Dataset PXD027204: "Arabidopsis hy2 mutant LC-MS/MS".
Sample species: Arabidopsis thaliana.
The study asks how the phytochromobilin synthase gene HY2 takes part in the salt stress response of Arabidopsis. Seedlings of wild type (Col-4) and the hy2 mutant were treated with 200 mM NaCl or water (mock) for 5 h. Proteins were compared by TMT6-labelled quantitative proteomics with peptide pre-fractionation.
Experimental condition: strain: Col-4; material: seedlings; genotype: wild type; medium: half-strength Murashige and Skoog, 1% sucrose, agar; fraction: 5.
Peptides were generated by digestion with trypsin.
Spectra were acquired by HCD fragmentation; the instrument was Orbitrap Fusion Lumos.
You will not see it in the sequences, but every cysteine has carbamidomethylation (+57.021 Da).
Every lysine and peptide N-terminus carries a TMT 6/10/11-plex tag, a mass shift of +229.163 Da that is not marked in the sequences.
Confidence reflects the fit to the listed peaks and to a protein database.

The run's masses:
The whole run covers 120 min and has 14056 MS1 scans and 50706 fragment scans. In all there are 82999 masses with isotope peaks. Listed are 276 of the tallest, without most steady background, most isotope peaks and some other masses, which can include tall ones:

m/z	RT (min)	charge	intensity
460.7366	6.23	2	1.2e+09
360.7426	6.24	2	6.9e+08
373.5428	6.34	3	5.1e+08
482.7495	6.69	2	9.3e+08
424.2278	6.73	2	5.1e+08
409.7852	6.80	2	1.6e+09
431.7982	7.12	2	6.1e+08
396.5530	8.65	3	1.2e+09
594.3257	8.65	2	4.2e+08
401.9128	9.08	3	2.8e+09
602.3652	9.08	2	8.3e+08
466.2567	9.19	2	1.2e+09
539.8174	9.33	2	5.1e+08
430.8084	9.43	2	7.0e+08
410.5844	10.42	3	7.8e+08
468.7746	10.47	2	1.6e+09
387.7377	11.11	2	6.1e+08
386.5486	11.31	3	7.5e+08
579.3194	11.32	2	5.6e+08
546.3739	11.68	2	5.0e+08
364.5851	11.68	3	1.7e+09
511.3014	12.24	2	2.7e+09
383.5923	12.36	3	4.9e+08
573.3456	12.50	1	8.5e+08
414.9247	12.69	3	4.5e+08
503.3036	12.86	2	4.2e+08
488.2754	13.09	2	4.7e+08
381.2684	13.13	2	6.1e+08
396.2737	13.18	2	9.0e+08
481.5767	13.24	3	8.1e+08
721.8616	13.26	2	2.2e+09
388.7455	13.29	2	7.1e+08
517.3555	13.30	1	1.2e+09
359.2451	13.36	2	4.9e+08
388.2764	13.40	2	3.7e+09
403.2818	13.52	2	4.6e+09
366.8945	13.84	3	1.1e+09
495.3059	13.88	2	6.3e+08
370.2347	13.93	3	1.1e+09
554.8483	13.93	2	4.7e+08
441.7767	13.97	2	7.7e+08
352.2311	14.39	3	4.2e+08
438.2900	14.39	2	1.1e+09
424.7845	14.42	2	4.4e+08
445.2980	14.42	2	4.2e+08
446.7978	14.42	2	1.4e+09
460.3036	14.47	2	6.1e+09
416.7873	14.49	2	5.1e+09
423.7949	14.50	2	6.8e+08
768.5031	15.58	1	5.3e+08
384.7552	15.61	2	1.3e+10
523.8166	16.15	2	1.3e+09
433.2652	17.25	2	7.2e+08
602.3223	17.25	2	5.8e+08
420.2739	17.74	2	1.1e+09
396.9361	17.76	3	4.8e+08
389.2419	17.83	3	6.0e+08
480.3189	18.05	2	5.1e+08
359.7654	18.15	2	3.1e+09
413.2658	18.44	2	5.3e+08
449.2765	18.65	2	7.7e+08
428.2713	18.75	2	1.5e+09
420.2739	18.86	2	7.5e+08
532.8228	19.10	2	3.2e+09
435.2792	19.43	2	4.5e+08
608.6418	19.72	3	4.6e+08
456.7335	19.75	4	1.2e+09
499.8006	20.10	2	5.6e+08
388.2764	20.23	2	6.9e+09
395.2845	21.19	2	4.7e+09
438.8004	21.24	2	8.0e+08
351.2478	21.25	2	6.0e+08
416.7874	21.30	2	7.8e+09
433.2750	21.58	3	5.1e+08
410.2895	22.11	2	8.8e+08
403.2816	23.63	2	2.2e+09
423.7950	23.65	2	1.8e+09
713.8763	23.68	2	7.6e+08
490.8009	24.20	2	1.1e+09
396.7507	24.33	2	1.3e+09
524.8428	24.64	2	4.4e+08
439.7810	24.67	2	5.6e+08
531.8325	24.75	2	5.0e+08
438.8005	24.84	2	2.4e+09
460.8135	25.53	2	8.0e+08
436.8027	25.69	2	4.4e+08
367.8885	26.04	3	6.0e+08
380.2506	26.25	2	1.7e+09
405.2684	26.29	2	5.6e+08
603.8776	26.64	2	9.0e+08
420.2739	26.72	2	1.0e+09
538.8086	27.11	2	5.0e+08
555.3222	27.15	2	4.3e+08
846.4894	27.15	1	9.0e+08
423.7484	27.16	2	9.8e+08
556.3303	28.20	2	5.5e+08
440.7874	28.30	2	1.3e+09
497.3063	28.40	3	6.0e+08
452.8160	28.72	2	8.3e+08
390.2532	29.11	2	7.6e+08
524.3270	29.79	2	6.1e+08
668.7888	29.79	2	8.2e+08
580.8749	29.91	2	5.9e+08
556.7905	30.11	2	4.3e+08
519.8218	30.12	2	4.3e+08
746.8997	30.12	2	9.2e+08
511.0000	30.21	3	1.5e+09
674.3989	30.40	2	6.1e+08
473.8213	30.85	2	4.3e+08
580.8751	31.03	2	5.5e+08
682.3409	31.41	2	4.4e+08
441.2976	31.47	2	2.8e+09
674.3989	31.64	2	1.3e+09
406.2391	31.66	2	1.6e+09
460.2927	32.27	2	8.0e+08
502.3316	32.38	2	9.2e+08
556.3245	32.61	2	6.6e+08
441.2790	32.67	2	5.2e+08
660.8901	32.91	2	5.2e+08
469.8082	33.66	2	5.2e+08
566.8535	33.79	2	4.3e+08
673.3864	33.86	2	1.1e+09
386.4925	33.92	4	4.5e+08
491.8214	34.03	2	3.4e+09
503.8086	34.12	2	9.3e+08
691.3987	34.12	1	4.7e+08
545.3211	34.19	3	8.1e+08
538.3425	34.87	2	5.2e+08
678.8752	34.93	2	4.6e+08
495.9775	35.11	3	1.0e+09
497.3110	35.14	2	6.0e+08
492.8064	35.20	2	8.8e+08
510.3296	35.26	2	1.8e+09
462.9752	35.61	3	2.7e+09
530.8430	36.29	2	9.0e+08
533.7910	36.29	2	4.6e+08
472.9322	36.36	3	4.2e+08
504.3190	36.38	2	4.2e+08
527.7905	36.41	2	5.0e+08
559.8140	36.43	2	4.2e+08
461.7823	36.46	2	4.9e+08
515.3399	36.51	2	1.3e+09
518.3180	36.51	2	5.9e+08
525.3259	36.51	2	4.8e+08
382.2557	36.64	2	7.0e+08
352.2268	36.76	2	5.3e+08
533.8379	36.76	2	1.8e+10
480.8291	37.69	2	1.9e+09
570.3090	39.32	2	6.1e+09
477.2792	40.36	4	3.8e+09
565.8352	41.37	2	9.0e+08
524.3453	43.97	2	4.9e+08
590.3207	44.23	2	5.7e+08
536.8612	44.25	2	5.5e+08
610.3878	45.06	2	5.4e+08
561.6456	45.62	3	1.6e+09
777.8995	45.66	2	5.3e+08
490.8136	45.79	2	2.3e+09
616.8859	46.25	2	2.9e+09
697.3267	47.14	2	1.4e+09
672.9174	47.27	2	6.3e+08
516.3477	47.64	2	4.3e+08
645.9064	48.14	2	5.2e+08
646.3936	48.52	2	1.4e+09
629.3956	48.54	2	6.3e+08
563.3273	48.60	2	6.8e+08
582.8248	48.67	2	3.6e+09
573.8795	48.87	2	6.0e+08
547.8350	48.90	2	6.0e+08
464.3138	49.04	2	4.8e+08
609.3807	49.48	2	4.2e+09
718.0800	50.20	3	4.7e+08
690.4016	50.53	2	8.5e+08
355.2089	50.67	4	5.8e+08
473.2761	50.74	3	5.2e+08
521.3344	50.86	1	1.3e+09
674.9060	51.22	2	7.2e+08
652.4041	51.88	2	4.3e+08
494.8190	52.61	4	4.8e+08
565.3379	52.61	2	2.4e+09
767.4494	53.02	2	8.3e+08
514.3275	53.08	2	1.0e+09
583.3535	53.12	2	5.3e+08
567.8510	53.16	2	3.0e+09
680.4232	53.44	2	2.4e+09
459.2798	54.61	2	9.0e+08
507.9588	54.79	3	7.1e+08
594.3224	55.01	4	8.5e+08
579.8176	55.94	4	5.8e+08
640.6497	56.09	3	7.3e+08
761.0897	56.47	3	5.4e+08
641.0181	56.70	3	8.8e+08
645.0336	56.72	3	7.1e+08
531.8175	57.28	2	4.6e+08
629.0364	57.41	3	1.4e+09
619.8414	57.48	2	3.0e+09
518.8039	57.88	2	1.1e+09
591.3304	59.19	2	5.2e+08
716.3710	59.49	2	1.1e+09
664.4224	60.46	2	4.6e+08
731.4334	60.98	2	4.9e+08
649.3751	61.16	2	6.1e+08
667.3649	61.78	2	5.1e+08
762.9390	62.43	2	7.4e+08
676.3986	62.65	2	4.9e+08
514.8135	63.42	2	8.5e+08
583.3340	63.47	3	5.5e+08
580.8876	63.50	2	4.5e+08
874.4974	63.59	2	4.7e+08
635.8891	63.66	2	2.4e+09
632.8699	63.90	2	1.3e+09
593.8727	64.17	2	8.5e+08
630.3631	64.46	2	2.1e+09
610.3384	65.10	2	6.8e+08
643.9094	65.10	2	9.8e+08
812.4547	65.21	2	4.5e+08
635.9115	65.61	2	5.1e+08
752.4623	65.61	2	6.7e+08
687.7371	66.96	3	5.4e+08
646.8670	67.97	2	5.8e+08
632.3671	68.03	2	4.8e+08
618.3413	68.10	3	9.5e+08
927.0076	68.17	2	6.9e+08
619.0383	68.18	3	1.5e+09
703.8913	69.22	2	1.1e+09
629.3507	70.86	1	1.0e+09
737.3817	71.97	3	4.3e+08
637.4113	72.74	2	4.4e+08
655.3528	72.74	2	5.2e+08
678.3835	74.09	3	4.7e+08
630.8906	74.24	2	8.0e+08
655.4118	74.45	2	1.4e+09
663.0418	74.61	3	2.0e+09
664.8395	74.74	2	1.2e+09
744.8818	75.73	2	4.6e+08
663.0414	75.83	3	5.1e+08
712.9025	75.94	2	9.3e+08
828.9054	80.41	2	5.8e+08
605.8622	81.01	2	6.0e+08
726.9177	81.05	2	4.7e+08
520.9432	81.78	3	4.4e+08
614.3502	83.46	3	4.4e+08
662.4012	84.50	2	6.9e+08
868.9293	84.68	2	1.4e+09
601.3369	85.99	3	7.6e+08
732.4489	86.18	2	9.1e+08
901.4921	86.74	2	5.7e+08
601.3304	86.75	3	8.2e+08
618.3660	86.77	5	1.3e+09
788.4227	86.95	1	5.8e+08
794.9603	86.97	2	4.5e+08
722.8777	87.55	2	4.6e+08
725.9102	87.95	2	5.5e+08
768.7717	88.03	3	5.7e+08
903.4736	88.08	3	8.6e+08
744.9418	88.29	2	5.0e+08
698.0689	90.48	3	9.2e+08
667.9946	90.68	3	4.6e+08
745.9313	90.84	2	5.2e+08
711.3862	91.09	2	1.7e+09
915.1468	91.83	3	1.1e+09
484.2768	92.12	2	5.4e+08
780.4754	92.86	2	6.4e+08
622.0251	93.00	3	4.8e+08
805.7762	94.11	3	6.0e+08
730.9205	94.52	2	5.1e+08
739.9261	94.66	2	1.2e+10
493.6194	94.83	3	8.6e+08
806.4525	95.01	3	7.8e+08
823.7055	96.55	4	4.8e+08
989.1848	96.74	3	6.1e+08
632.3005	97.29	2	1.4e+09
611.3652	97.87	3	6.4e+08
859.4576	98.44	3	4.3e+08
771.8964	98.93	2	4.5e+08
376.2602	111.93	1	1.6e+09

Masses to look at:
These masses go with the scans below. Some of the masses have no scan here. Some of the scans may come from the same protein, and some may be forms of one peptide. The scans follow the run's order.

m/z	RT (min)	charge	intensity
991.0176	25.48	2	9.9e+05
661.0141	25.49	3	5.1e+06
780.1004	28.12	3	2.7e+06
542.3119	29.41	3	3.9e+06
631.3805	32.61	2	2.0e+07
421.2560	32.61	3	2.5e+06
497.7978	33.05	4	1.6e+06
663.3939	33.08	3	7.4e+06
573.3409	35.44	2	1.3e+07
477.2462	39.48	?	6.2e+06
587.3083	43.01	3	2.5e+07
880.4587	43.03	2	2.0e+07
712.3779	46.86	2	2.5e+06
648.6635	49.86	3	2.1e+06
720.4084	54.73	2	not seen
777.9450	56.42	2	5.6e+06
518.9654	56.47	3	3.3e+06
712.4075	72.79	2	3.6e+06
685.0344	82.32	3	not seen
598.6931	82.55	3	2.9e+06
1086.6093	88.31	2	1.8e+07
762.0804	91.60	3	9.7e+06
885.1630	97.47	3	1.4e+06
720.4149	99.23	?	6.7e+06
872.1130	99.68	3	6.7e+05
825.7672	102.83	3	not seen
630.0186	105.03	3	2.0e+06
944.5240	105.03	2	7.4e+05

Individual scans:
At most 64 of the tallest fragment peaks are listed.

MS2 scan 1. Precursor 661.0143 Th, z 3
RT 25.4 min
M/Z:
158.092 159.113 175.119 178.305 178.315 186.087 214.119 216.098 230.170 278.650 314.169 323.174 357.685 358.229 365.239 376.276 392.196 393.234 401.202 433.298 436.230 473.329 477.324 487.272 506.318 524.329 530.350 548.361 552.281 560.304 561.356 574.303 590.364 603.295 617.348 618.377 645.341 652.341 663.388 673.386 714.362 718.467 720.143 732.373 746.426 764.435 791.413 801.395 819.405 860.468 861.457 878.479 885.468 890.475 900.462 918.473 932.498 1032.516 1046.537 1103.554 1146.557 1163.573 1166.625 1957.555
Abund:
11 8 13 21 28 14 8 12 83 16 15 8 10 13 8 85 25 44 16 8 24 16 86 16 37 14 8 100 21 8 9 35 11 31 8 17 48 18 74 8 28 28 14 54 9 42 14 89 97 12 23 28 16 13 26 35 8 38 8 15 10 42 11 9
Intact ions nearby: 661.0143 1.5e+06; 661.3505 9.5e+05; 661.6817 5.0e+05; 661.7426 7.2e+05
Peak identities:
m/z 376.276: y1 +K
m/z 477.324: y2 +T
m/z 548.361: y3 +A
m/z 663.388: y4 +D
m/z 764.435: y5 +T
m/z 878.479: y6 +N
m/z 358.229: b1 +Q
m/z 487.272: b2 +E
m/z 574.303: b3 +S
m/z 645.341: b4 +A
m/z 732.373: b5 +S
m/z 819.405: b6 +S
m/z 918.473: b7 +V
m/z 1032.516: b8 +N
m/z 1103.554: b9 +A
m/z 530.350: y3-18
m/z 746.426: y5-18
m/z 860.468: y6-18
m/z 861.457: y6-17
m/z 932.498: y7-17
m/z 1046.537: y8-17
m/z 714.362: b5-18
m/z 801.395: b6-18
m/z 900.462: b7-18
m/z 617.348: a4
m/z 791.413: a6
m/z 890.475: a7
m/z 158.092: internal-NA-28
m/z 186.087: internal-NA
m/z 214.119: internal-VN
m/z 216.098: internal-NT
m/z 230.170: tag ion
Ranked matches:
#1 QESASSVNANTDATK, probability 99%

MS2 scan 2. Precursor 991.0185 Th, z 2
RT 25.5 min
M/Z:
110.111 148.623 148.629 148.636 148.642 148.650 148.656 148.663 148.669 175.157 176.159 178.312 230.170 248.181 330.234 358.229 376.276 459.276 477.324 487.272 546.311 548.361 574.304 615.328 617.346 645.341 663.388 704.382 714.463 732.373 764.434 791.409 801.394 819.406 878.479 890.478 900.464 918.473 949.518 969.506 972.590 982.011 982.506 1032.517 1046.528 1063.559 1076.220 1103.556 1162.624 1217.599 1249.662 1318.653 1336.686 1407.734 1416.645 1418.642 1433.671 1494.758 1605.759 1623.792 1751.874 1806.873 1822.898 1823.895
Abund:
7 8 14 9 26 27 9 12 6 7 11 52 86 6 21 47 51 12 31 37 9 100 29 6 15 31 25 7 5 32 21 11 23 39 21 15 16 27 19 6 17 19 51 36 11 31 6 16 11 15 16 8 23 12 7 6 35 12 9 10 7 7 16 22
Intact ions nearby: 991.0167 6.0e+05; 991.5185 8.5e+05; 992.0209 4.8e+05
Same neutral mass as scan 1, in a different charge state and at about the same time. Recurring here: that scan's b8, b9, y1, y2, y3, y4, y5 and y6.
Peak identities:
m/z 376.276: y1 +K
m/z 477.324: y2 +T
m/z 548.361: y3 +A
m/z 663.388: y4 +D
m/z 764.434: y5 +T
m/z 878.479: y6 +N
m/z 949.518: y7 +A
m/z 1063.559: y8 +N
m/z 1162.624: y9 +V
m/z 1249.662: y10 +S
m/z 1336.686: y11 +S
m/z 1407.734: y12 +A
m/z 1494.758: y13 +S
m/z 1623.792: y14 +E
m/z 358.229: b1 +Q
m/z 487.272: b2 +E
m/z 574.304: b3 +S
m/z 645.341: b4 +A
m/z 732.373: b5 +S
m/z 819.406: b6 +S
m/z 918.473: b7 +V
m/z 1032.517: b8 +N
m/z 1103.556: b9 +A
m/z 1217.599: b10 +N
m/z 1318.653: b11 +T
m/z 1433.671: b12 +D
m/z 1605.759: b14 +AT
m/z 1046.528: y8-17
m/z 801.394: b6-18
m/z 900.464: b7-18
m/z 1416.645: b12-17
m/z 330.234: a1
m/z 459.276: a2
m/z 546.311: a3
m/z 617.346: a4
m/z 704.382: a5
m/z 791.409: a6
m/z 890.478: a7
m/z 982.011: p-18^2
m/z 982.506: p-17^2
m/z 230.170: tag ion
Ranked matches:
#1 QESASSVNANTDATK, probability 99%

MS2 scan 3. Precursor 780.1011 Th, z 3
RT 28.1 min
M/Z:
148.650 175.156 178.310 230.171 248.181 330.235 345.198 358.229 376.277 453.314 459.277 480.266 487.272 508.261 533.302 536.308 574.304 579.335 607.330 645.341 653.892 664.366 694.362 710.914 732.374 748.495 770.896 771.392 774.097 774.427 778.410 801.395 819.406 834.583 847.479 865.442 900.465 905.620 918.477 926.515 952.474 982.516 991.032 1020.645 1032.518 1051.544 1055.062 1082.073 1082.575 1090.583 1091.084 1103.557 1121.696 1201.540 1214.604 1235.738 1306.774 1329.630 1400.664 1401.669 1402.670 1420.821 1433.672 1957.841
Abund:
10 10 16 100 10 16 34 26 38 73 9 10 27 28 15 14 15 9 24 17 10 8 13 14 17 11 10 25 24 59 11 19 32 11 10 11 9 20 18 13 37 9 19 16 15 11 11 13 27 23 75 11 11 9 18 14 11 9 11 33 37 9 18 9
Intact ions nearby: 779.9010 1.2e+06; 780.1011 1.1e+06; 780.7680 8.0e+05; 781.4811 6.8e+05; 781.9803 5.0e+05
Relative to scan 2, this peptide measures about 357.26 Da heavier. Shared peaks include scan 2's b4, b5, b6, b7, b8, b9, b12 and y1. Shifted by that mass: that scan's y2 to 834.583 (y3 here), y3 to 905.620 (y4 here), y4 to 1020.645 (y5 here), y5 to 1121.696 (y6 here), y6 to 1235.738 (y7 here).
Peak identities:
m/z 376.277: y1 +K
m/z 834.583: y3 +TK
m/z 905.620: y4 +A
m/z 453.314: y4^2
m/z 1020.645: y5 +D
m/z 1121.696: y6 +T
m/z 1235.738: y7 +N
m/z 1306.774: y8 +A
m/z 653.892: y8^2
m/z 1420.821: y9 +N
m/z 710.914: y9^2
m/z 847.479: y12^2 +SSV
m/z 926.515: y14^2 +SA
m/z 991.032: y15^2 +E
m/z 358.229: b1 +Q
m/z 487.272: b2 +E
m/z 574.304: b3 +S
m/z 645.341: b4 +A
m/z 732.374: b5 +S
m/z 819.406: b6 +S
m/z 918.477: b7 +V
m/z 1032.518: b8 +N
m/z 1103.557: b9 +A
m/z 1433.672: b12 +NTD
m/z 982.516: y15-17^2
m/z 801.395: b6-18
m/z 900.465: b7-18
m/z 330.235: a1
m/z 459.277: a2
m/z 774.097: p-18^3
m/z 774.427: p-17^3
m/z 230.171: tag ion
Ranked matches:
#1 QESASSVNANTDATKK, probability 99%

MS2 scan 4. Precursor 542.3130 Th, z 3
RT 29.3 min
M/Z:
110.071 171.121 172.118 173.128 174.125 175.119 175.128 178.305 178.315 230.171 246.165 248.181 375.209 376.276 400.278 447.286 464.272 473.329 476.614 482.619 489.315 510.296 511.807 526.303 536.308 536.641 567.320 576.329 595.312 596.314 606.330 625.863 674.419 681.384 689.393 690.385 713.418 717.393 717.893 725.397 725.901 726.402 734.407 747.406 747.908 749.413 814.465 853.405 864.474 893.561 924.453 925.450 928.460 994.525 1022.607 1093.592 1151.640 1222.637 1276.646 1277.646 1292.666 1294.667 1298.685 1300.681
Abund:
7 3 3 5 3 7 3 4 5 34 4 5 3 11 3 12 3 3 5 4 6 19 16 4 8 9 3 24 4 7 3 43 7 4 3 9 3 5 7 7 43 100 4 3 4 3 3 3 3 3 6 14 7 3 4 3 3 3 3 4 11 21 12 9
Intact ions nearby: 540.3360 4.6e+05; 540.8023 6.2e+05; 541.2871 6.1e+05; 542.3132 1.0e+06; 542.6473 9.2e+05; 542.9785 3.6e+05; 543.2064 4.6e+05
Peak identities:
m/z 175.119: y1 +R
m/z 674.419: y6
m/z 713.418: b6
m/z 814.465: b7 +T
m/z 717.393: b13-17^2
m/z 536.308: p-18^3
m/z 536.641: p-17^3
m/z 110.071: imm(H)
m/z 230.171: tag ion
m/z 717.893: b13-17^2 isotope
Ranked matches:
#1 QVAAGGTHSVVLTR, probability 80%
#2 none of these, probability 20%

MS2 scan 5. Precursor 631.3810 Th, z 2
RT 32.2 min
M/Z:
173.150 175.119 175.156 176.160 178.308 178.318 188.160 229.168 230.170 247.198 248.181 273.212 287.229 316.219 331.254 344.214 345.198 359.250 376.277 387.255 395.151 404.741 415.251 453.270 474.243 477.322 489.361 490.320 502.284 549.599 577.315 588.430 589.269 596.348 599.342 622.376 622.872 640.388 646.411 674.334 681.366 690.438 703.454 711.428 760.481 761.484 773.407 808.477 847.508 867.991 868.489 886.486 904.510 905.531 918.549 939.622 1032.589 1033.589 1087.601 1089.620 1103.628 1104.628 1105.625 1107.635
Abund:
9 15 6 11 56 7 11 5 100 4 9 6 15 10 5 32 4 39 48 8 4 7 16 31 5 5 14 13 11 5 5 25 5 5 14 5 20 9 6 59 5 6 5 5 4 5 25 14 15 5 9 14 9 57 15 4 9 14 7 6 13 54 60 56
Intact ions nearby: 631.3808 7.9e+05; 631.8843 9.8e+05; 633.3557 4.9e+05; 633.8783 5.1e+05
Peak identities:
m/z 376.277: y1 +K
m/z 489.361: y2 +L
m/z 588.430: y3 +V
m/z 703.454: y4 +D
m/z 760.481: y5 +G
m/z 847.508: y6 +S
m/z 918.549: y7 +A
m/z 344.214: b1 +N
m/z 415.251: b2 +A
m/z 502.284: b3 +S
m/z 674.334: b5 +GD
m/z 773.407: b6 +V
m/z 886.486: b7 +L
m/z 359.250: y1-17
m/z 316.219: a1
m/z 387.255: a2
m/z 622.376: p-18^2
m/z 622.872: p-17^2
m/z 230.170: tag ion
Ranked matches:
#1 NASGDVLK, probability 99%

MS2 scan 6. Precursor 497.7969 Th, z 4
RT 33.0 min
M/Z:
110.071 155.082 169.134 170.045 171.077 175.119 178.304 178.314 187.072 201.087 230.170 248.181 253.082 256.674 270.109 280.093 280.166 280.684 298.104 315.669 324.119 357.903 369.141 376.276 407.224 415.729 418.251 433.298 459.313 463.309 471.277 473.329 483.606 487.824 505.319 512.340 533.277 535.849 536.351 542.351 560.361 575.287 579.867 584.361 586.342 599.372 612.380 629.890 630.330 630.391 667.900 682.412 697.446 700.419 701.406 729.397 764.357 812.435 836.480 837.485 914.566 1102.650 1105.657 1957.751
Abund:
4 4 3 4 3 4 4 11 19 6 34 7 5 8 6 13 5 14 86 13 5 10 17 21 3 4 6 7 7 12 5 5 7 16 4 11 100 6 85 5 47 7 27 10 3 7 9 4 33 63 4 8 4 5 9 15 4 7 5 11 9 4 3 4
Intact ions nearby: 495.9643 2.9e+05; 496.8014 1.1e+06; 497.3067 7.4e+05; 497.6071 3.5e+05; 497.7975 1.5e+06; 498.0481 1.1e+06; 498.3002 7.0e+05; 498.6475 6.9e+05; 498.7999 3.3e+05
Peak identities:
m/z 376.276: y1 +K
m/z 463.309: y2 +S
m/z 560.361: y3 +P
m/z 280.684: y3^2
m/z 459.313: y4^2 +K
m/z 487.824: y5^2 +G
m/z 536.351: y6^2 +P
m/z 357.903: y6^3
m/z 579.867: y7^2 +S
m/z 630.391: y8^2 +T
m/z 418.251: b2 +TS
m/z 533.277: b3 +D
m/z 630.330: b4 +P
m/z 729.397: b5 +V
m/z 542.351: y3-18
m/z 812.435: b6-18
m/z 701.406: a5
m/z 155.082: internal-PG
m/z 512.340: internal-PGK
m/z 599.372: internal-SPGK
m/z 230.170: tag ion
Ranked matches:
#1 TSDPVTSPGKPSK, probability 99%

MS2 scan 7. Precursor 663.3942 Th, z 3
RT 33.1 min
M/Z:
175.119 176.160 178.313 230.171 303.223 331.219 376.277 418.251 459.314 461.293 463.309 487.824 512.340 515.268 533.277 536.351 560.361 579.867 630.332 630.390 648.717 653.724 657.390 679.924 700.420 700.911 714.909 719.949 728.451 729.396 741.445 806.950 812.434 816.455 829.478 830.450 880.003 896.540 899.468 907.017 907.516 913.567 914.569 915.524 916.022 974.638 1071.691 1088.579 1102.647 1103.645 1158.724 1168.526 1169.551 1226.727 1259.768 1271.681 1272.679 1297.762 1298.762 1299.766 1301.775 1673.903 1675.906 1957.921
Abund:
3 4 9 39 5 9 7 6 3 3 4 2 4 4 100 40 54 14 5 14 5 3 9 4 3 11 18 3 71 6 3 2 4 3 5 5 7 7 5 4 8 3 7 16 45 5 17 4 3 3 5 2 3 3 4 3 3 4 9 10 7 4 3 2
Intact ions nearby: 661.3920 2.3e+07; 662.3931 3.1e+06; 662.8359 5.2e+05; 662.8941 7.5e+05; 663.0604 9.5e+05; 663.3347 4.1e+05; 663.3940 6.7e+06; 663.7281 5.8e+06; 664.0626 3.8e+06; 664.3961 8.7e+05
Same neutral mass as scan 6, at another charge and at about the same time. The peaks in common include that scan's y1, y2, y3, y4^2, y5^2, y6^2, y7^2 and y8^2.
Peak identities:
m/z 376.277: y1 +K
m/z 463.309: y2 +S
m/z 560.361: y3 +P
m/z 459.314: y4^2 +K
m/z 974.638: y5 +G
m/z 487.824: y5^2
m/z 1071.691: y6 +P
m/z 536.351: y6^2
m/z 1158.724: y7 +S
m/z 579.867: y7^2
m/z 1259.768: y8 +T
m/z 630.390: y8^2
m/z 679.924: y9^2 +V
m/z 728.451: y10^2 +P
m/z 829.478: y12^2 +SD
m/z 331.219: b1 +T
m/z 418.251: b2 +S
m/z 533.277: b3 +D
m/z 630.332: b4 +P
m/z 729.396: b5 +V
m/z 830.450: b6 +T
m/z 714.909: b10^2
m/z 806.950: b12^2 +PS
m/z 515.268: b3-18
m/z 812.434: b6-18
m/z 899.468: b7-18
m/z 303.223: a1
m/z 657.390: p-18^3
m/z 512.340: internal-PGK
m/z 230.171: tag ion
Ranked matches:
#1 TSDPVTSPGKPSK, probability 99%

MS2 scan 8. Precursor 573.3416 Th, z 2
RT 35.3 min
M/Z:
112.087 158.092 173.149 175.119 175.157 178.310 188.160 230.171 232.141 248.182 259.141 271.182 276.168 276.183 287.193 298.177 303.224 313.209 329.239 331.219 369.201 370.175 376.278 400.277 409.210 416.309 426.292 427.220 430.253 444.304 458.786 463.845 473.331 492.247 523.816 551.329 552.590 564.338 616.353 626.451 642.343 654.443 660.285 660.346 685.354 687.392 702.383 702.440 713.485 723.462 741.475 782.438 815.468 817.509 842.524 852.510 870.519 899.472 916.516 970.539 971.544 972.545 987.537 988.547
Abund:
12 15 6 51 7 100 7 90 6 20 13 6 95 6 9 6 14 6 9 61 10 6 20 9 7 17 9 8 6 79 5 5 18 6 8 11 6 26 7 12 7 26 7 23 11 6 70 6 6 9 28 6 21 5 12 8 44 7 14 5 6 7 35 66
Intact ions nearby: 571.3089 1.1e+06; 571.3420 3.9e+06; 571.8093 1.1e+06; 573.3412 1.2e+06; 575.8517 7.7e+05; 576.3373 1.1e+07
Peak identities:
m/z 175.119: y1 +R
m/z 276.168: y2 +T
m/z 492.247: y4 +SE
m/z 702.383: y6 +PL
m/z 815.468: y7 +I
m/z 331.219: b1 +T
m/z 444.304: b2 +I
m/z 654.443: b4 +PL
m/z 741.475: b5 +S
m/z 870.519: b6 +E
m/z 158.092: y1-17
m/z 259.141: y2-17
m/z 685.354: y6-17
m/z 426.292: b2-18
m/z 723.462: b5-18
m/z 852.510: b6-18
m/z 303.224: a1
m/z 416.309: a2
m/z 626.451: a4
m/z 713.485: a5
m/z 842.524: a6
m/z 564.338: p-18^2
m/z 298.177: internal-PLS
m/z 427.220: internal-PLSE
m/z 112.087: imm(R-17)
m/z 230.171: tag ion
Ranked matches:
#1 TIPLSETR, probability 98%

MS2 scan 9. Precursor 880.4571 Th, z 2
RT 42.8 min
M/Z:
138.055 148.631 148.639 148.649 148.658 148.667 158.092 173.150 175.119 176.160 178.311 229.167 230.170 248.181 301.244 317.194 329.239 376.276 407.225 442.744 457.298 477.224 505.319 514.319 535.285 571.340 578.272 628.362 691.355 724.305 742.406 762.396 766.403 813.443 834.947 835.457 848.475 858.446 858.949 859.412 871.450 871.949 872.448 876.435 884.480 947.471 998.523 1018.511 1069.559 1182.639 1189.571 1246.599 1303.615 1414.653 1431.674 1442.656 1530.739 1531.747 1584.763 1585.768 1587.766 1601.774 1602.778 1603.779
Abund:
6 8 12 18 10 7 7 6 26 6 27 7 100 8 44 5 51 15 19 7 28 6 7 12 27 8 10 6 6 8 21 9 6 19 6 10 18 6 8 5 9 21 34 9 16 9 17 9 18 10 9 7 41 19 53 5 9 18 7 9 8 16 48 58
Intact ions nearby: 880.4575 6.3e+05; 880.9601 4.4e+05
Peak identities:
m/z 175.119: y1 +R
m/z 317.194: y3 +AA
m/z 477.224: y4 +C
m/z 578.272: y5 +T
m/z 691.355: y6 +L
m/z 762.396: y7 +A
m/z 876.435: y8 +N
m/z 947.471: y9 +A
m/z 1018.511: y10 +A
m/z 1189.571: y12 +GN
m/z 1246.599: y13 +G
m/z 1303.615: y14 +G
m/z 1431.674: y15 +Q
m/z 329.239: b1 +V
m/z 457.298: b2 +Q
m/z 514.319: b3 +G
m/z 571.340: b4 +G
m/z 628.362: b5 +G
m/z 742.406: b6 +N
m/z 813.443: b7 +A
m/z 884.480: b8 +A
m/z 998.523: b9 +N
m/z 1069.559: b10 +A
m/z 1182.639: b11 +L
m/z 158.092: y1-17
m/z 859.412: y8-17
m/z 1414.653: y15-17
m/z 301.244: a1
m/z 871.450: p-18^2
m/z 871.949: p-17^2
m/z 230.170: tag ion
m/z 872.448: p-17^2 isotope
Ranked matches:
#1 VQGGGNAANALTCAAR, probability 99%

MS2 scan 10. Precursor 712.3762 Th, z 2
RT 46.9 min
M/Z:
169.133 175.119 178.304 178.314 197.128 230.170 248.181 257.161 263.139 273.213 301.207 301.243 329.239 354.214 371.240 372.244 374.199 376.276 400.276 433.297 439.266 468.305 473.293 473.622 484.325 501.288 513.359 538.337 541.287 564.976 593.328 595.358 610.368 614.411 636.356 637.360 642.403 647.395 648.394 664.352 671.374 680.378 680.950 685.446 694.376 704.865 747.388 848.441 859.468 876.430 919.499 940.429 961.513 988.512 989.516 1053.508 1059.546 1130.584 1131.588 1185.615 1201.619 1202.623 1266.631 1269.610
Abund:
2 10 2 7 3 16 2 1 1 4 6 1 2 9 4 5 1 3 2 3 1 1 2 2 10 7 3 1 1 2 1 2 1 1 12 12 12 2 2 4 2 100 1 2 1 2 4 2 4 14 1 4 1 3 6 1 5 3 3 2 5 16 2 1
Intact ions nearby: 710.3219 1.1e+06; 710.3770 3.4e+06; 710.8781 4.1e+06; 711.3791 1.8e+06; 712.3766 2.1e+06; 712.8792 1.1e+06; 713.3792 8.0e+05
Peak identities:
m/z 175.119: y1 +R
m/z 371.240: y3 +PV
m/z 484.325: y4 +I
m/z 301.207: b1 +A
m/z 372.244: b2 +A
m/z 501.288: b3 +E
m/z 664.352: b4 +Y
m/z 940.429: b6 +M(+15.99)E
m/z 1053.508: b7 +I
m/z 257.161: y2-17
m/z 354.214: y3-17
m/z 595.358: y5-18
m/z 859.468: y7-64
m/z 988.512: y8-64
m/z 1059.546: y9-64
m/z 747.388: b5-64
m/z 876.430: b6-64
m/z 989.516: b7-64
m/z 273.213: a1
m/z 473.293: a3
m/z 636.356: a4
m/z 680.378: p-64^2
m/z 230.170: tag ion
Ranked matches:
#1 AAEYM(+15.99)EIPVR, probability 99%

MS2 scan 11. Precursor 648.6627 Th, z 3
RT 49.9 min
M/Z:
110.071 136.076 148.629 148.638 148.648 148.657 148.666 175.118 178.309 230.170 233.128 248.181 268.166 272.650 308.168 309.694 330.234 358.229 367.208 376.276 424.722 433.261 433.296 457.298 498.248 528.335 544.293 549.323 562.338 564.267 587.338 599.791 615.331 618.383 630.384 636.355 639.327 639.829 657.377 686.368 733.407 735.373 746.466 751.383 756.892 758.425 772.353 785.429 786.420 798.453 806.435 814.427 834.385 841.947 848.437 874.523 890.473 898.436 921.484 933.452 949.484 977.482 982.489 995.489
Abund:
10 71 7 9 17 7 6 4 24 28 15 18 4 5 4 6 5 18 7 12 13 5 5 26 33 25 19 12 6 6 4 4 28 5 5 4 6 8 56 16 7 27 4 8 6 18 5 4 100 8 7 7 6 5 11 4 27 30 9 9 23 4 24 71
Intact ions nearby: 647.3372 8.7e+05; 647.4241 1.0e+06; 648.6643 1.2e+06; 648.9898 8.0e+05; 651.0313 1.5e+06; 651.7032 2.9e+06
Peak identities:
m/z 735.373: y4
m/z 898.436: y5 +Y
m/z 995.489: y6 +P
m/z 498.248: y6^2
m/z 358.229: b1 +Q
m/z 457.298: b2 +V
m/z 528.335: b3 +A
m/z 657.377: b4 +E
m/z 786.420: b5 +E
m/z 949.484: b6 +Y
m/z 977.482: y6-18
m/z 330.234: a1
m/z 758.425: a5
m/z 921.484: a6
m/z 618.383: internal-PYK
m/z 636.355: internal-YKD
m/z 733.407: internal-PYKD
m/z 751.383: internal-YKDD
m/z 848.437: internal-PYKDD
m/z 136.076: imm(Y)
m/z 230.170: tag ion
Ranked matches:
#1 QVAEEYPYKDDE, probability 99%

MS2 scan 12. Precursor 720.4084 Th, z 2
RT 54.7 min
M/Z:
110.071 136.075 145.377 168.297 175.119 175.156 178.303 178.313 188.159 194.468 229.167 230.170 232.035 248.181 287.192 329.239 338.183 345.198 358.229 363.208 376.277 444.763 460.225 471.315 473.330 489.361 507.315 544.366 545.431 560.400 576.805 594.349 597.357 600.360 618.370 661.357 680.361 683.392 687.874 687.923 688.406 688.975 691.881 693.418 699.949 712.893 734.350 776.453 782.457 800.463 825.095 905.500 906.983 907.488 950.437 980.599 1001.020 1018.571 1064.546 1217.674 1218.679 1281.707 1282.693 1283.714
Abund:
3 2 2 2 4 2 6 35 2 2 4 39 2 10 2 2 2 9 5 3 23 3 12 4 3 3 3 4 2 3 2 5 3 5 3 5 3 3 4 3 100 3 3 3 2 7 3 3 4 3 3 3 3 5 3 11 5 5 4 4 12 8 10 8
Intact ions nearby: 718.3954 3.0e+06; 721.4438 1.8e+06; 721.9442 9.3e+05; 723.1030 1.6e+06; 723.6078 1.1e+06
Peak identities:
m/z 376.277: y1 +K
m/z 507.315: y2 +M
m/z 594.349: y3 +S
m/z 693.418: y4 +V
m/z 287.192: b1 +G
m/z 358.229: b2 +A
m/z 471.315: b3 +L
m/z 600.360: b4 +E
m/z 1064.546: b8
m/z 776.453: y5-64
m/z 905.500: y6-64
m/z 683.392: b5-64
m/z 782.457: b6-64
m/z 688.406: p-64^2
m/z 230.170: tag ion
Ranked matches:
#1 GALEM(+15.99)VSMK, probability 90%

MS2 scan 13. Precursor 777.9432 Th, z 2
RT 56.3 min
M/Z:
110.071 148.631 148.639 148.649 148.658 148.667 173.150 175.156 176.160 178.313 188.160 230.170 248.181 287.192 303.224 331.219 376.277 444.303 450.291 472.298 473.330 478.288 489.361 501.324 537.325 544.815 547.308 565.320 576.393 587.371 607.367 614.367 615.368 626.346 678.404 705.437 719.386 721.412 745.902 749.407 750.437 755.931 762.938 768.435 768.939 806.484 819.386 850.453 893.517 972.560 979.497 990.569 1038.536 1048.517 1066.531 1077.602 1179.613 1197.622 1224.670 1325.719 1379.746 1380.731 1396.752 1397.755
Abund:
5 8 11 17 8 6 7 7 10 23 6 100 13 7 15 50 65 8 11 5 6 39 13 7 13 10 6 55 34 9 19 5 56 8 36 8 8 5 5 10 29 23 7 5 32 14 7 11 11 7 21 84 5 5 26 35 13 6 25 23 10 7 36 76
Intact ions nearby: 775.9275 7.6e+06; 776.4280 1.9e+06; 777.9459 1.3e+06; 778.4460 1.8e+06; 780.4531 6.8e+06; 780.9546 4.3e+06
Peak identities:
m/z 376.277: y1 +K
m/z 489.361: y2 +L
m/z 576.393: y3 +S
m/z 705.437: y4 +E
m/z 806.484: y5 +T
m/z 893.517: y6 +S
m/z 990.569: y7 +P
m/z 1077.602: y8 +S
m/z 1224.670: y9 +F
m/z 331.219: b1 +T
m/z 478.288: b2 +F
m/z 565.320: b3 +S
m/z 749.407: b5 +PS
m/z 850.453: b6 +T
m/z 979.497: b7 +E
m/z 1066.531: b8 +S
m/z 1179.613: b9 +L
m/z 972.560: y7-18
m/z 547.308: b3-18
m/z 1048.517: b8-18
m/z 303.224: a1
m/z 450.291: a2
m/z 537.325: a3
m/z 721.412: a5
m/z 1038.536: a8
m/z 768.939: p-18^2
m/z 230.170: tag ion
Ranked matches:
#1 TFSPSTESLK, probability 99%

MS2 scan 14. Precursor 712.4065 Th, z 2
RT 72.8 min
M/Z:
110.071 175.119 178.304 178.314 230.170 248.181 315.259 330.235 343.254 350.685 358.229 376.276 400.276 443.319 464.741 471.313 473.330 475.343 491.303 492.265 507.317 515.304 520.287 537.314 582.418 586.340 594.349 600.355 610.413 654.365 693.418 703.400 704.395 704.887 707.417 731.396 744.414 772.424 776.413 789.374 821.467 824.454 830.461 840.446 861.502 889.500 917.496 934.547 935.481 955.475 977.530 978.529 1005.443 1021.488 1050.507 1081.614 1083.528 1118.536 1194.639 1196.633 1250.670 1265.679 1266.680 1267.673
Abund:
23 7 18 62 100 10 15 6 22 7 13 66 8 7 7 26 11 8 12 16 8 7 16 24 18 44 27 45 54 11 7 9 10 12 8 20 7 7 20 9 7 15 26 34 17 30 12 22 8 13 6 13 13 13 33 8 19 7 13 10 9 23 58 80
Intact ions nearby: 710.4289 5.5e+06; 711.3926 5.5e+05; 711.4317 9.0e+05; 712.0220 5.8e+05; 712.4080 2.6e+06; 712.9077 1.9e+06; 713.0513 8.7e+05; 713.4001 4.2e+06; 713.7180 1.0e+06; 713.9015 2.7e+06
Against scan 12, the neutral mass is about 16.00 Da lighter. Shared peaks include that scan's b2, b3, b4, y1, y2, y3 and y4.
Peak identities:
m/z 376.276: y1 +K
m/z 507.317: y2 +M
m/z 594.349: y3 +S
m/z 693.418: y4 +V
m/z 824.454: y5 +M
m/z 358.229: b2 +GA
m/z 471.313: b3 +L
m/z 600.355: b4 +E
m/z 731.396: b5 +M
m/z 830.461: b6 +V
m/z 917.496: b7 +S
m/z 935.481: y6-18
m/z 330.235: a2
m/z 443.319: a3
m/z 889.500: a7
m/z 703.400: p-18^2
m/z 230.170: tag ion
Ranked matches:
#1 GALEMVSMK, probability 99%
Likely interfering peptide: IQDWYDK (2+, m/z 713.40): y2 491.303, b3 586.340, y3 654.365, b4 772.424, y4 840.446, y5 955.475, b6 1050.507, y6 1083.528

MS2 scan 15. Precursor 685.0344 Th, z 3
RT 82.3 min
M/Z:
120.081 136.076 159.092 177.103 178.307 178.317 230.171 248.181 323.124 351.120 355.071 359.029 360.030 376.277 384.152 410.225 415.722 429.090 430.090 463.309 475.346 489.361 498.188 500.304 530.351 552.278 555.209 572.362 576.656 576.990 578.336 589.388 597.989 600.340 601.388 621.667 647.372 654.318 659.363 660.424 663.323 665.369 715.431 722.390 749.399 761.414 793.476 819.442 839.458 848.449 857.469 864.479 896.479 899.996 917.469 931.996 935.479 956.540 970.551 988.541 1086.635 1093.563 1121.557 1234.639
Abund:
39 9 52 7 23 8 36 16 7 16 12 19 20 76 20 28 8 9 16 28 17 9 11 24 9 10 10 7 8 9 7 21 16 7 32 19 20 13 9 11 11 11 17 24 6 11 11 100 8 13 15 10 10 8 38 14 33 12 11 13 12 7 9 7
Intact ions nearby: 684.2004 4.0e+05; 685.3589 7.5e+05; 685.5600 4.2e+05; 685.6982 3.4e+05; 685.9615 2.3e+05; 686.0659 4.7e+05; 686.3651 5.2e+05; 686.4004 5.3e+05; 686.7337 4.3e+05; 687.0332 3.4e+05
Peak identities:
m/z 376.277: y1 +K
m/z 463.309: y2 +S
m/z 578.336: y3 +D
m/z 665.369: y4 +S
m/z 722.390: y5 +G
m/z 819.442: y6 +P
m/z 410.225: y6^2
m/z 500.304: b4
m/z 647.372: b5 +F
m/z 761.414: b6 +N
m/z 848.449: b7 +S
m/z 935.479: b8 +S
m/z 1121.557: b9 +W
m/z 1234.639: b10 +L
m/z 917.469: b8-18
m/z 1093.563: a9
m/z 120.081: imm(F)
m/z 159.092: imm(W)
m/z 230.171: tag ion
Ranked matches:
#1 GAAAFNSSWLPGSDSK, probability 99%

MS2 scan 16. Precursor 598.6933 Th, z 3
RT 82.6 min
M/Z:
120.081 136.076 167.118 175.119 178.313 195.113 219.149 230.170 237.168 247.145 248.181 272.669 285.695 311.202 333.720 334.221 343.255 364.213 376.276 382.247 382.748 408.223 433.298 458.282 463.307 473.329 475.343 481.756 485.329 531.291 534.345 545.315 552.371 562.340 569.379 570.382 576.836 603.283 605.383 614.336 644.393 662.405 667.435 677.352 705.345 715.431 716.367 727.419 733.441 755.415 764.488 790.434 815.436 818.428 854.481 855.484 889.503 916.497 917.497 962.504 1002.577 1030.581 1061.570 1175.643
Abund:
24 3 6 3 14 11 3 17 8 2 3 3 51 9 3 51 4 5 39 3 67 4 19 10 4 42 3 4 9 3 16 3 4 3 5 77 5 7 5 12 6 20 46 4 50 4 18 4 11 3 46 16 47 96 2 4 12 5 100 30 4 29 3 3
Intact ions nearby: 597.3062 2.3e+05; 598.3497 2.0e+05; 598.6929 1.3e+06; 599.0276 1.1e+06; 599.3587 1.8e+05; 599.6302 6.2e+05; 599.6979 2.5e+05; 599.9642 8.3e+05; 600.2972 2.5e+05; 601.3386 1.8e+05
Peak identities:
m/z 376.276: y1 +K
m/z 473.329: y2 +P
m/z 237.168: y2^2
m/z 570.382: y3 +P
m/z 285.695: y3^2
m/z 667.435: y4 +P
m/z 334.221: y4^2
m/z 764.488: y5 +P
m/z 382.748: y5^2
m/z 343.255: b1 +L
m/z 458.282: b2 +D
m/z 545.315: b3 +S
m/z 705.345: b4 +C
m/z 818.428: b5 +L
m/z 917.497: b6 +V
m/z 1030.581: b7 +I
m/z 552.371: y3-18
m/z 677.352: a4
m/z 790.434: a5
m/z 889.503: a6
m/z 167.118: internal-PP-28
m/z 195.113: internal-PP
m/z 230.170: tag ion
Ranked matches:
#1 LDSCLVIPPPPK, probability 99%
Likely interfering peptide: EEDLVFVAGATGK (3+, m/z 598.67): y2 433.298, y3 534.345, b3 603.283, y4 605.383, y5 662.405, b4 716.367, y6 733.441, b5 815.436, b6 962.504, b7 1061.570

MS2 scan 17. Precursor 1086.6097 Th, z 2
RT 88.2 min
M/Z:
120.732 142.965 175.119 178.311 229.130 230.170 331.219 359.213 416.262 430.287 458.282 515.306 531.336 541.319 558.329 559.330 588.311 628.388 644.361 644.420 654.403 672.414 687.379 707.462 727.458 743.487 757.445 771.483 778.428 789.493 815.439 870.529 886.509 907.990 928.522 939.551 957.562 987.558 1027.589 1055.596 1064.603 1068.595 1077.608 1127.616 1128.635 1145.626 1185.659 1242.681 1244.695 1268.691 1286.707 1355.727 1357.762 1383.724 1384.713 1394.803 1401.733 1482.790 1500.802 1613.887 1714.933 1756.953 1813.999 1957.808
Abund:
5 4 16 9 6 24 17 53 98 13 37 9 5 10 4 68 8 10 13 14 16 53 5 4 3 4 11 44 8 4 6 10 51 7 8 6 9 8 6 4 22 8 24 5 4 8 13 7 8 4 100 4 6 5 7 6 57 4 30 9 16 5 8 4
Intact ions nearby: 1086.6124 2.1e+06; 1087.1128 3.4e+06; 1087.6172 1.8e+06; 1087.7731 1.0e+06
Peak identities: none made
Ranked matches: no reliable match
A peptide near this m/z would explain some peaks: EVTIVNTGTVLQVGDGIAR (2+, m/z 1086.11): y1 175.119, y4 416.262, b2 458.282, b3 559.330, y6 588.311, b4 672.414, y7 687.379, b5 771.483, y8 815.439, y9 928.522, y10 1027.589, y11 1128.635, y12 1185.659, y13 1286.707

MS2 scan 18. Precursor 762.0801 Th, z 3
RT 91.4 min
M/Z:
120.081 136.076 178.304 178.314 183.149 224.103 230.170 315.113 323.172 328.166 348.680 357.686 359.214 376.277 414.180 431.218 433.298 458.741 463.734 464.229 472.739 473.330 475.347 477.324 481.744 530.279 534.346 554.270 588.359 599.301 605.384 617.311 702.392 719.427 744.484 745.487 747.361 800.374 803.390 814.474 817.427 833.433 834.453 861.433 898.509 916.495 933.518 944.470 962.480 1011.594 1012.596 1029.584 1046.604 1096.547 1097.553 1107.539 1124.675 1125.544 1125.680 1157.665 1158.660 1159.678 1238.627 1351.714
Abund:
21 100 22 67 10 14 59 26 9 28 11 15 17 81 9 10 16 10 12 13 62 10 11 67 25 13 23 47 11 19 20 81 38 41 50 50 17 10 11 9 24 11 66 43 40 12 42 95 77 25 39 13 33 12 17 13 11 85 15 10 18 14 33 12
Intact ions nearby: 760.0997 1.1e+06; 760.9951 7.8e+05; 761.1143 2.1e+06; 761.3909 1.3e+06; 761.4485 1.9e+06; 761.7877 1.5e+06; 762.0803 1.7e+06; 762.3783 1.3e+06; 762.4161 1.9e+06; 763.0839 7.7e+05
Peak identities:
m/z 376.277: y1 +K
m/z 477.324: y2 +T
m/z 605.384: y3 +Q
m/z 719.427: y4 +N
m/z 834.453: y5 +D
m/z 933.518: y6 +V
m/z 1046.604: y7 +L
m/z 359.214: b1 +E
m/z 530.279: b3 +GN
m/z 617.311: b4 +S
m/z 861.433: b6 +PF
m/z 962.480: b7 +T
m/z 1125.544: b8 +Y
m/z 1238.627: b9 +I
m/z 1351.714: b10 +L
m/z 588.359: y3-17
m/z 817.427: y5-17
m/z 916.495: y6-17
m/z 1029.584: y7-17
m/z 599.301: b4-18
m/z 944.470: b7-18
m/z 1107.539: b8-18
m/z 833.433: a6
m/z 1097.553: a8
m/z 120.081: imm(F)
m/z 136.076: imm(Y)
m/z 230.170: tag ion
Ranked matches:
#1 EGNSPFTYILVDNQTK, probability 99%
Likely interfering peptide: ELTEPVIIPGCVPITGK (3+, m/z 761.11): y2 433.298, y3 534.346, b4 702.392, y5 744.484, b6 898.509, b7 1011.594, b8 1124.675, y9 1157.665

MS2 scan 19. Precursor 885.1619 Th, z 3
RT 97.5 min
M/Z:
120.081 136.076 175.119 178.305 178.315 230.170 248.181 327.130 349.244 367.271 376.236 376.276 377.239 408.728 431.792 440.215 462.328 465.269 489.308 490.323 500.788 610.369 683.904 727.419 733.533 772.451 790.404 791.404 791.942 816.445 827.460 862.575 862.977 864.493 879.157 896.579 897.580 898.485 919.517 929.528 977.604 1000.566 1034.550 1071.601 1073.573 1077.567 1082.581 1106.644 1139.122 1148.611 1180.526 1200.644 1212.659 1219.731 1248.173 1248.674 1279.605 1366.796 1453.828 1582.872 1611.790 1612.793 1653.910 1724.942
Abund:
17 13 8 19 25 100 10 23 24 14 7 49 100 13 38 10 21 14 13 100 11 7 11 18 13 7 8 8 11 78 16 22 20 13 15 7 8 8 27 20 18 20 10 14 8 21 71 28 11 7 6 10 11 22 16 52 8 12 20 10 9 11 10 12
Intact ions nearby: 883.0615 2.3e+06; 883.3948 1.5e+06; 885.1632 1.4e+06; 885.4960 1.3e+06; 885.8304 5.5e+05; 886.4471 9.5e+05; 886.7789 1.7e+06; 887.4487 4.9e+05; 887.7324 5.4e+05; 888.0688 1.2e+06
Peak identities:
m/z 376.276: y1 +K
m/z 733.533: y2 +K
m/z 367.271: y2^2
m/z 862.575: y3 +E
m/z 431.792: y3^2
m/z 977.604: y4 +D
m/z 489.308: y4^2
m/z 1106.644: y5 +E
m/z 1219.731: y6 +L
m/z 610.369: y6^2
m/z 1366.796: y7 +F
m/z 683.904: y7^2
m/z 1453.828: y8 +S
m/z 727.419: y8^2
m/z 1582.872: y9 +E
m/z 791.942: y9^2
m/z 1653.910: y10 +A
m/z 827.460: y10^2
m/z 1724.942: y11 +A
m/z 862.977: y11^2
m/z 919.517: y12^2 +L
m/z 1082.581: y15^2 +PND
m/z 1139.122: y16^2 +L
m/z 377.239: b1 +F
m/z 490.323: b2 +L
m/z 816.445: b5 +PND
m/z 929.528: b6 +L
m/z 1000.566: b7 +A
m/z 1071.601: b8 +A
m/z 1200.644: b9 +E
m/z 1073.573: y15-18^2
m/z 349.244: a1
m/z 462.328: a2
m/z 879.157: p-18^3
m/z 327.130: internal-PND
m/z 440.215: internal-LPND
m/z 120.081: imm(F)
m/z 230.170: tag ion
Ranked matches:
#1 FLPNDLAAESFLEDEKK, probability 99%

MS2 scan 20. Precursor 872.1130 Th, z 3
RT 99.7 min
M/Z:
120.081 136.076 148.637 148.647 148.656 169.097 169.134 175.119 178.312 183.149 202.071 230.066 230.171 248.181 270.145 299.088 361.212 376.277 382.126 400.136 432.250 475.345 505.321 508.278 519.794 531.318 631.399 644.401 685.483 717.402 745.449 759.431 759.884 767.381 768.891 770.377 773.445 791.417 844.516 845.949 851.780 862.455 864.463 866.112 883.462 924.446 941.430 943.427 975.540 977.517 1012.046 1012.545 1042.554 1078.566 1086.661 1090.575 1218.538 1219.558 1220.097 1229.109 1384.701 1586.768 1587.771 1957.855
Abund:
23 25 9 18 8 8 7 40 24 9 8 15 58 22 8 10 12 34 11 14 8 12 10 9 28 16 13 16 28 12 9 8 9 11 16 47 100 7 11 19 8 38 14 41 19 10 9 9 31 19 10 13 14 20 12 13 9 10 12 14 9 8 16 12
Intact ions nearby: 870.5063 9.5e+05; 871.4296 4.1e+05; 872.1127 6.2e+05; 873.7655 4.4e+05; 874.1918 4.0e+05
Peak identities: none made
Ranked matches: no reliable match
A peptide near this m/z would explain some peaks: MFFDLPMEEK (2+, m/z 872.96): y1 376.277, y2 505.321, b2 508.278, b4 770.377, y5 862.455, b5 883.462, y6 975.540, y9 1384.701

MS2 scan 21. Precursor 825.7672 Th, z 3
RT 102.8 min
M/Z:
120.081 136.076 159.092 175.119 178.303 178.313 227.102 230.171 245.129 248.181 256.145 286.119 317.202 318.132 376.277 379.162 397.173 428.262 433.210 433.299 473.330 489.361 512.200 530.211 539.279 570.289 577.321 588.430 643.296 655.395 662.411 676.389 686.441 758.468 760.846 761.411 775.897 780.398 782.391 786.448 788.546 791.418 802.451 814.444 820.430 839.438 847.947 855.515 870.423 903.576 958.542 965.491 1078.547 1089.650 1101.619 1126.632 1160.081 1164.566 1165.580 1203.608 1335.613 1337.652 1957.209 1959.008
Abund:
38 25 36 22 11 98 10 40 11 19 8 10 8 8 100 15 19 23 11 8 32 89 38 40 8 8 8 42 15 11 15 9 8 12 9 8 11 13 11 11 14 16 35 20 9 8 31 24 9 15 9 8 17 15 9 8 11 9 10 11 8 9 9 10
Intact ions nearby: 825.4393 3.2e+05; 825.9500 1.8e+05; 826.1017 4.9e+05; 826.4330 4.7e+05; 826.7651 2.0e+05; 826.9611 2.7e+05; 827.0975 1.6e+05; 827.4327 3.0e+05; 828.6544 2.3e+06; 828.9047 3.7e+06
Peak identities:
m/z 376.277: y1 +K
m/z 489.361: y2 +I
m/z 758.468: y5 +PGD
m/z 855.515: y6 +P
m/z 428.262: y6^2
m/z 965.491: b6
m/z 1337.652: b9 +WGQ(+0.98)
m/z 136.076: imm(Y)
m/z 159.092: imm(W)
m/z 230.171: tag ion
Ranked matches:
#1 EGYVWTWGQ(+0.98)PWPPGDIK, probability 30%
#2 EGYVWTWGQPWPPGDIK with an M+1 precursor, probability 15%
#3 none of these, probability 55%
Either deamidation, or the instrument picked a heavier isotope.

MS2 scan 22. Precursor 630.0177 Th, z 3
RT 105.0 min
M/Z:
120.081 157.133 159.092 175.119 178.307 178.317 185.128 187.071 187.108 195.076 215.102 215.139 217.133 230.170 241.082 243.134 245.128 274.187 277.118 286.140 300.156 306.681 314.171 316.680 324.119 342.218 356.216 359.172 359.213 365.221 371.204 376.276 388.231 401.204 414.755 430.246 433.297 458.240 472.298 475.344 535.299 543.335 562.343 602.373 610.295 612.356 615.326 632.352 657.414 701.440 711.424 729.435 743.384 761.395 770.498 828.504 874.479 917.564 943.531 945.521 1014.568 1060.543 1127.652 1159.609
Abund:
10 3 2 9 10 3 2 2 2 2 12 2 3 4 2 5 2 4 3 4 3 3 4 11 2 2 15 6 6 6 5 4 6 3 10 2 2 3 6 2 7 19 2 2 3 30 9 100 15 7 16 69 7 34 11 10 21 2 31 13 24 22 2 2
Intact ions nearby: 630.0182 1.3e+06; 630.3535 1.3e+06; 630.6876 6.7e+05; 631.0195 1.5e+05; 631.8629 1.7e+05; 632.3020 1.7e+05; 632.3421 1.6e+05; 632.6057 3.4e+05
Peak identities:
m/z 175.119: y1 +R
m/z 274.187: y2 +V
m/z 388.231: y3 +N
m/z 535.299: y4 +F
m/z 632.352: y5 +P
m/z 316.680: y5^2
m/z 761.395: y6 +E
m/z 874.479: y7 +L
m/z 945.521: y8 +A
m/z 1060.543: y9 +D
m/z 1159.609: y10 +V
m/z 359.213: b1 +E
m/z 472.298: b2 +L
m/z 543.335: b3 +A
m/z 729.435: b5 +SV
m/z 828.504: b6 +V
m/z 943.531: b7 +D
m/z 1014.568: b8 +A
m/z 1127.652: b9 +L
m/z 371.204: y3-17
m/z 615.326: y5-17
m/z 743.384: y6-18
m/z 612.356: b4-18
m/z 711.424: b5-18
m/z 701.440: a5
m/z 157.133: internal-LA-28
m/z 185.128: internal-LA
m/z 187.071: internal-DA
m/z 187.108: internal-SV
m/z 215.102: internal-VD
m/z 215.139: internal-LE-28
m/z 217.133: internal-PF-28
m/z 243.134: internal-LE
m/z 245.128: internal-PF
m/z 286.140: internal-VDA
m/z 300.156: internal-DAL
m/z 314.171: internal-VVD
m/z 359.172: internal-PFN
m/z 401.204: internal-SVVD
m/z 458.240: internal-PFNV
m/z 120.081: imm(F)
m/z 230.170: tag ion
Ranked matches:
#1 ELASVVDALEPFNVR, probability 99%

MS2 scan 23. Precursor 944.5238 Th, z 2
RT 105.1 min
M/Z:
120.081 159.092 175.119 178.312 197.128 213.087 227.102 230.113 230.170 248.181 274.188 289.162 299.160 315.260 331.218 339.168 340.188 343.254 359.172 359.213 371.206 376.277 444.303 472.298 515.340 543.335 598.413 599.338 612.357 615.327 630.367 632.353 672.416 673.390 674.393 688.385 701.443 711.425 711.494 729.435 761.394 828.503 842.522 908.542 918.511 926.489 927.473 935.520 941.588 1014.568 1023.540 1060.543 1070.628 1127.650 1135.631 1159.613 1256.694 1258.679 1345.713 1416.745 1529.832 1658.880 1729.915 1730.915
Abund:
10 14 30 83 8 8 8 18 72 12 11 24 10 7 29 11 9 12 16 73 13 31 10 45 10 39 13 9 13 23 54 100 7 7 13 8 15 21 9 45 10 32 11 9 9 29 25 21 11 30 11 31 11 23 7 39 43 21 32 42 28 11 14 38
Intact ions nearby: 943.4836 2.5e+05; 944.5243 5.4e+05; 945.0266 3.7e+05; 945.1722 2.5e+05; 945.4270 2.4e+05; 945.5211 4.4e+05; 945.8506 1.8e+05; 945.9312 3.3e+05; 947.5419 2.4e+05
Same neutral mass as scan 22, at another charge and at about the same time. The peaks in common include scan 22's b8, b9, y1, y2, y5, y6, y9 and y10.
Peak identities:
m/z 175.119: y1 +R
m/z 274.188: y2 +V
m/z 632.353: y5 +PFN
m/z 761.394: y6 +E
m/z 1060.543: y9 +DAL
m/z 1159.613: y10 +V
m/z 1258.679: y11 +V
m/z 1345.713: y12 +S
m/z 1416.745: y13 +A
m/z 1529.832: y14 +L
m/z 359.213: b1 +E
m/z 472.298: b2 +L
m/z 543.335: b3 +A
m/z 630.367: b4 +S
m/z 729.435: b5 +V
m/z 828.503: b6 +V
m/z 1014.568: b8 +DA
m/z 1127.650: b9 +L
m/z 1256.694: b10 +E
m/z 371.206: y3-17
m/z 615.327: y5-17
m/z 612.357: b4-18
m/z 711.425: b5-18
m/z 331.218: a1
m/z 444.303: a2
m/z 515.340: a3
m/z 701.443: a5
m/z 935.520: p-18^2
m/z 227.102: internal-EP
m/z 340.188: internal-LEP
m/z 359.172: internal-PFN
m/z 120.081: imm(F)
m/z 230.170: tag ion
Ranked matches:
#1 ELASVVDALEPFNVR, probability 99%

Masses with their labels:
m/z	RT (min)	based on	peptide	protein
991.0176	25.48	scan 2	QESASSVNANTDATK	SS2
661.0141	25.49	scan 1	QESASSVNANTDATK	SS2
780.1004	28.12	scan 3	QESASSVNANTDATKK	SS2
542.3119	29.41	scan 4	QVAAGGTHSVVLTR (uncertain)	UVB-resistance protein-like (Q8LEY9), if the peptide is right
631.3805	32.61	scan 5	NASGDVLK	Initiation factor 4F subunit (DUF1350) (Q9M236)
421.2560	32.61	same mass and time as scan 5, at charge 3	NASGDVLK	Initiation factor 4F subunit (DUF1350) (Q9M236)
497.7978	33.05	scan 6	TSDPVTSPGKPSK	SS2
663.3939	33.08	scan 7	TSDPVTSPGKPSK	SS2
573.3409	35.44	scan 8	TIPLSETR	Initiation factor 4F subunit (DUF1350) (Q9M236)
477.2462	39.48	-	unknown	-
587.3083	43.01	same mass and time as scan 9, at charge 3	VQGGGNAANALTCAAR	PfkB-like carbohydrate kinase family protein (F4JM15)
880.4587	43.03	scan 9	VQGGGNAANALTCAAR	PfkB-like carbohydrate kinase family protein (F4JM15)
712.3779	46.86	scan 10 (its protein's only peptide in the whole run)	AAEYM(+15.99)EIPVR	ERDJ2A (rests on one peptide)
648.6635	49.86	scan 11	QVAEEYPYKDDE	TRAPPC3
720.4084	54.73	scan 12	GALEM(+15.99)VSMK	TRAPPC3
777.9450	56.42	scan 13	TFSPSTESLK	SS2
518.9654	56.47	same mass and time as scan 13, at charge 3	TFSPSTESLK	SS2
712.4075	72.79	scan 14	GALEMVSMK	TRAPPC3
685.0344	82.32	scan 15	GAAAFNSSWLPGSDSK	NOC2
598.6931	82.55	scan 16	LDSCLVIPPPPK	Initiation factor 4F subunit (DUF1350) (Q9M236)
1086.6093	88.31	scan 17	unknown	-
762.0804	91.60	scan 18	EGNSPFTYILVDNQTK	PfkB-like carbohydrate kinase family protein (F4JM15)
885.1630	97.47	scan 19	FLPNDLAAESFLEDEKK	NOC2
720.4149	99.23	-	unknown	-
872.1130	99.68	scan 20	unknown	-
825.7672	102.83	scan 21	EGYVWTWGQ(+0.98)PWPPGDIK (only a guess)	UVB-resistance protein-like (Q8LEY9), if the peptide is right
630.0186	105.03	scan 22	ELASVVDALEPFNVR	UVB-resistance protein-like (Q8LEY9)
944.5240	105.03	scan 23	ELASVVDALEPFNVR	UVB-resistance protein-like (Q8LEY9)

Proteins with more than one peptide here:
- Scans 1, 2, 3, 6, 7 and 13: 4 peptides of Starch synthase 2, chloroplastic/amyloplastic (SS2, Q9MAC8). These scans cover residues 121-136, 165-174 and 229-241 of its 792 residues.
- Scans 5, 8 and 16: 3 peptides of Initiation factor 4F subunit (DUF1350) (T18D12_110, Q9M236). These scans cover residues 47-58, 214-221 and 351-358 of its 373 residues.
- Scans 9 and 18: 2 peptides of PfkB-like carbohydrate kinase family protein (At4g28706, F4JM15). These scans cover residues 82-97 and 136-151 of its 440 residues.
- Scans 11, 12 and 14: 2 peptides of Trafficking protein particle complex subunit (TRAPPC3, F4K1U5). These scans cover residues 155-163 and 188-199 of its 199 residues.
- Scans 15 and 19: 2 peptides of Nucleolar complex-associated protein 2 (NOC2, Q9ZPV5). These scans cover residues 575-591 and 648-663 of its 764 residues.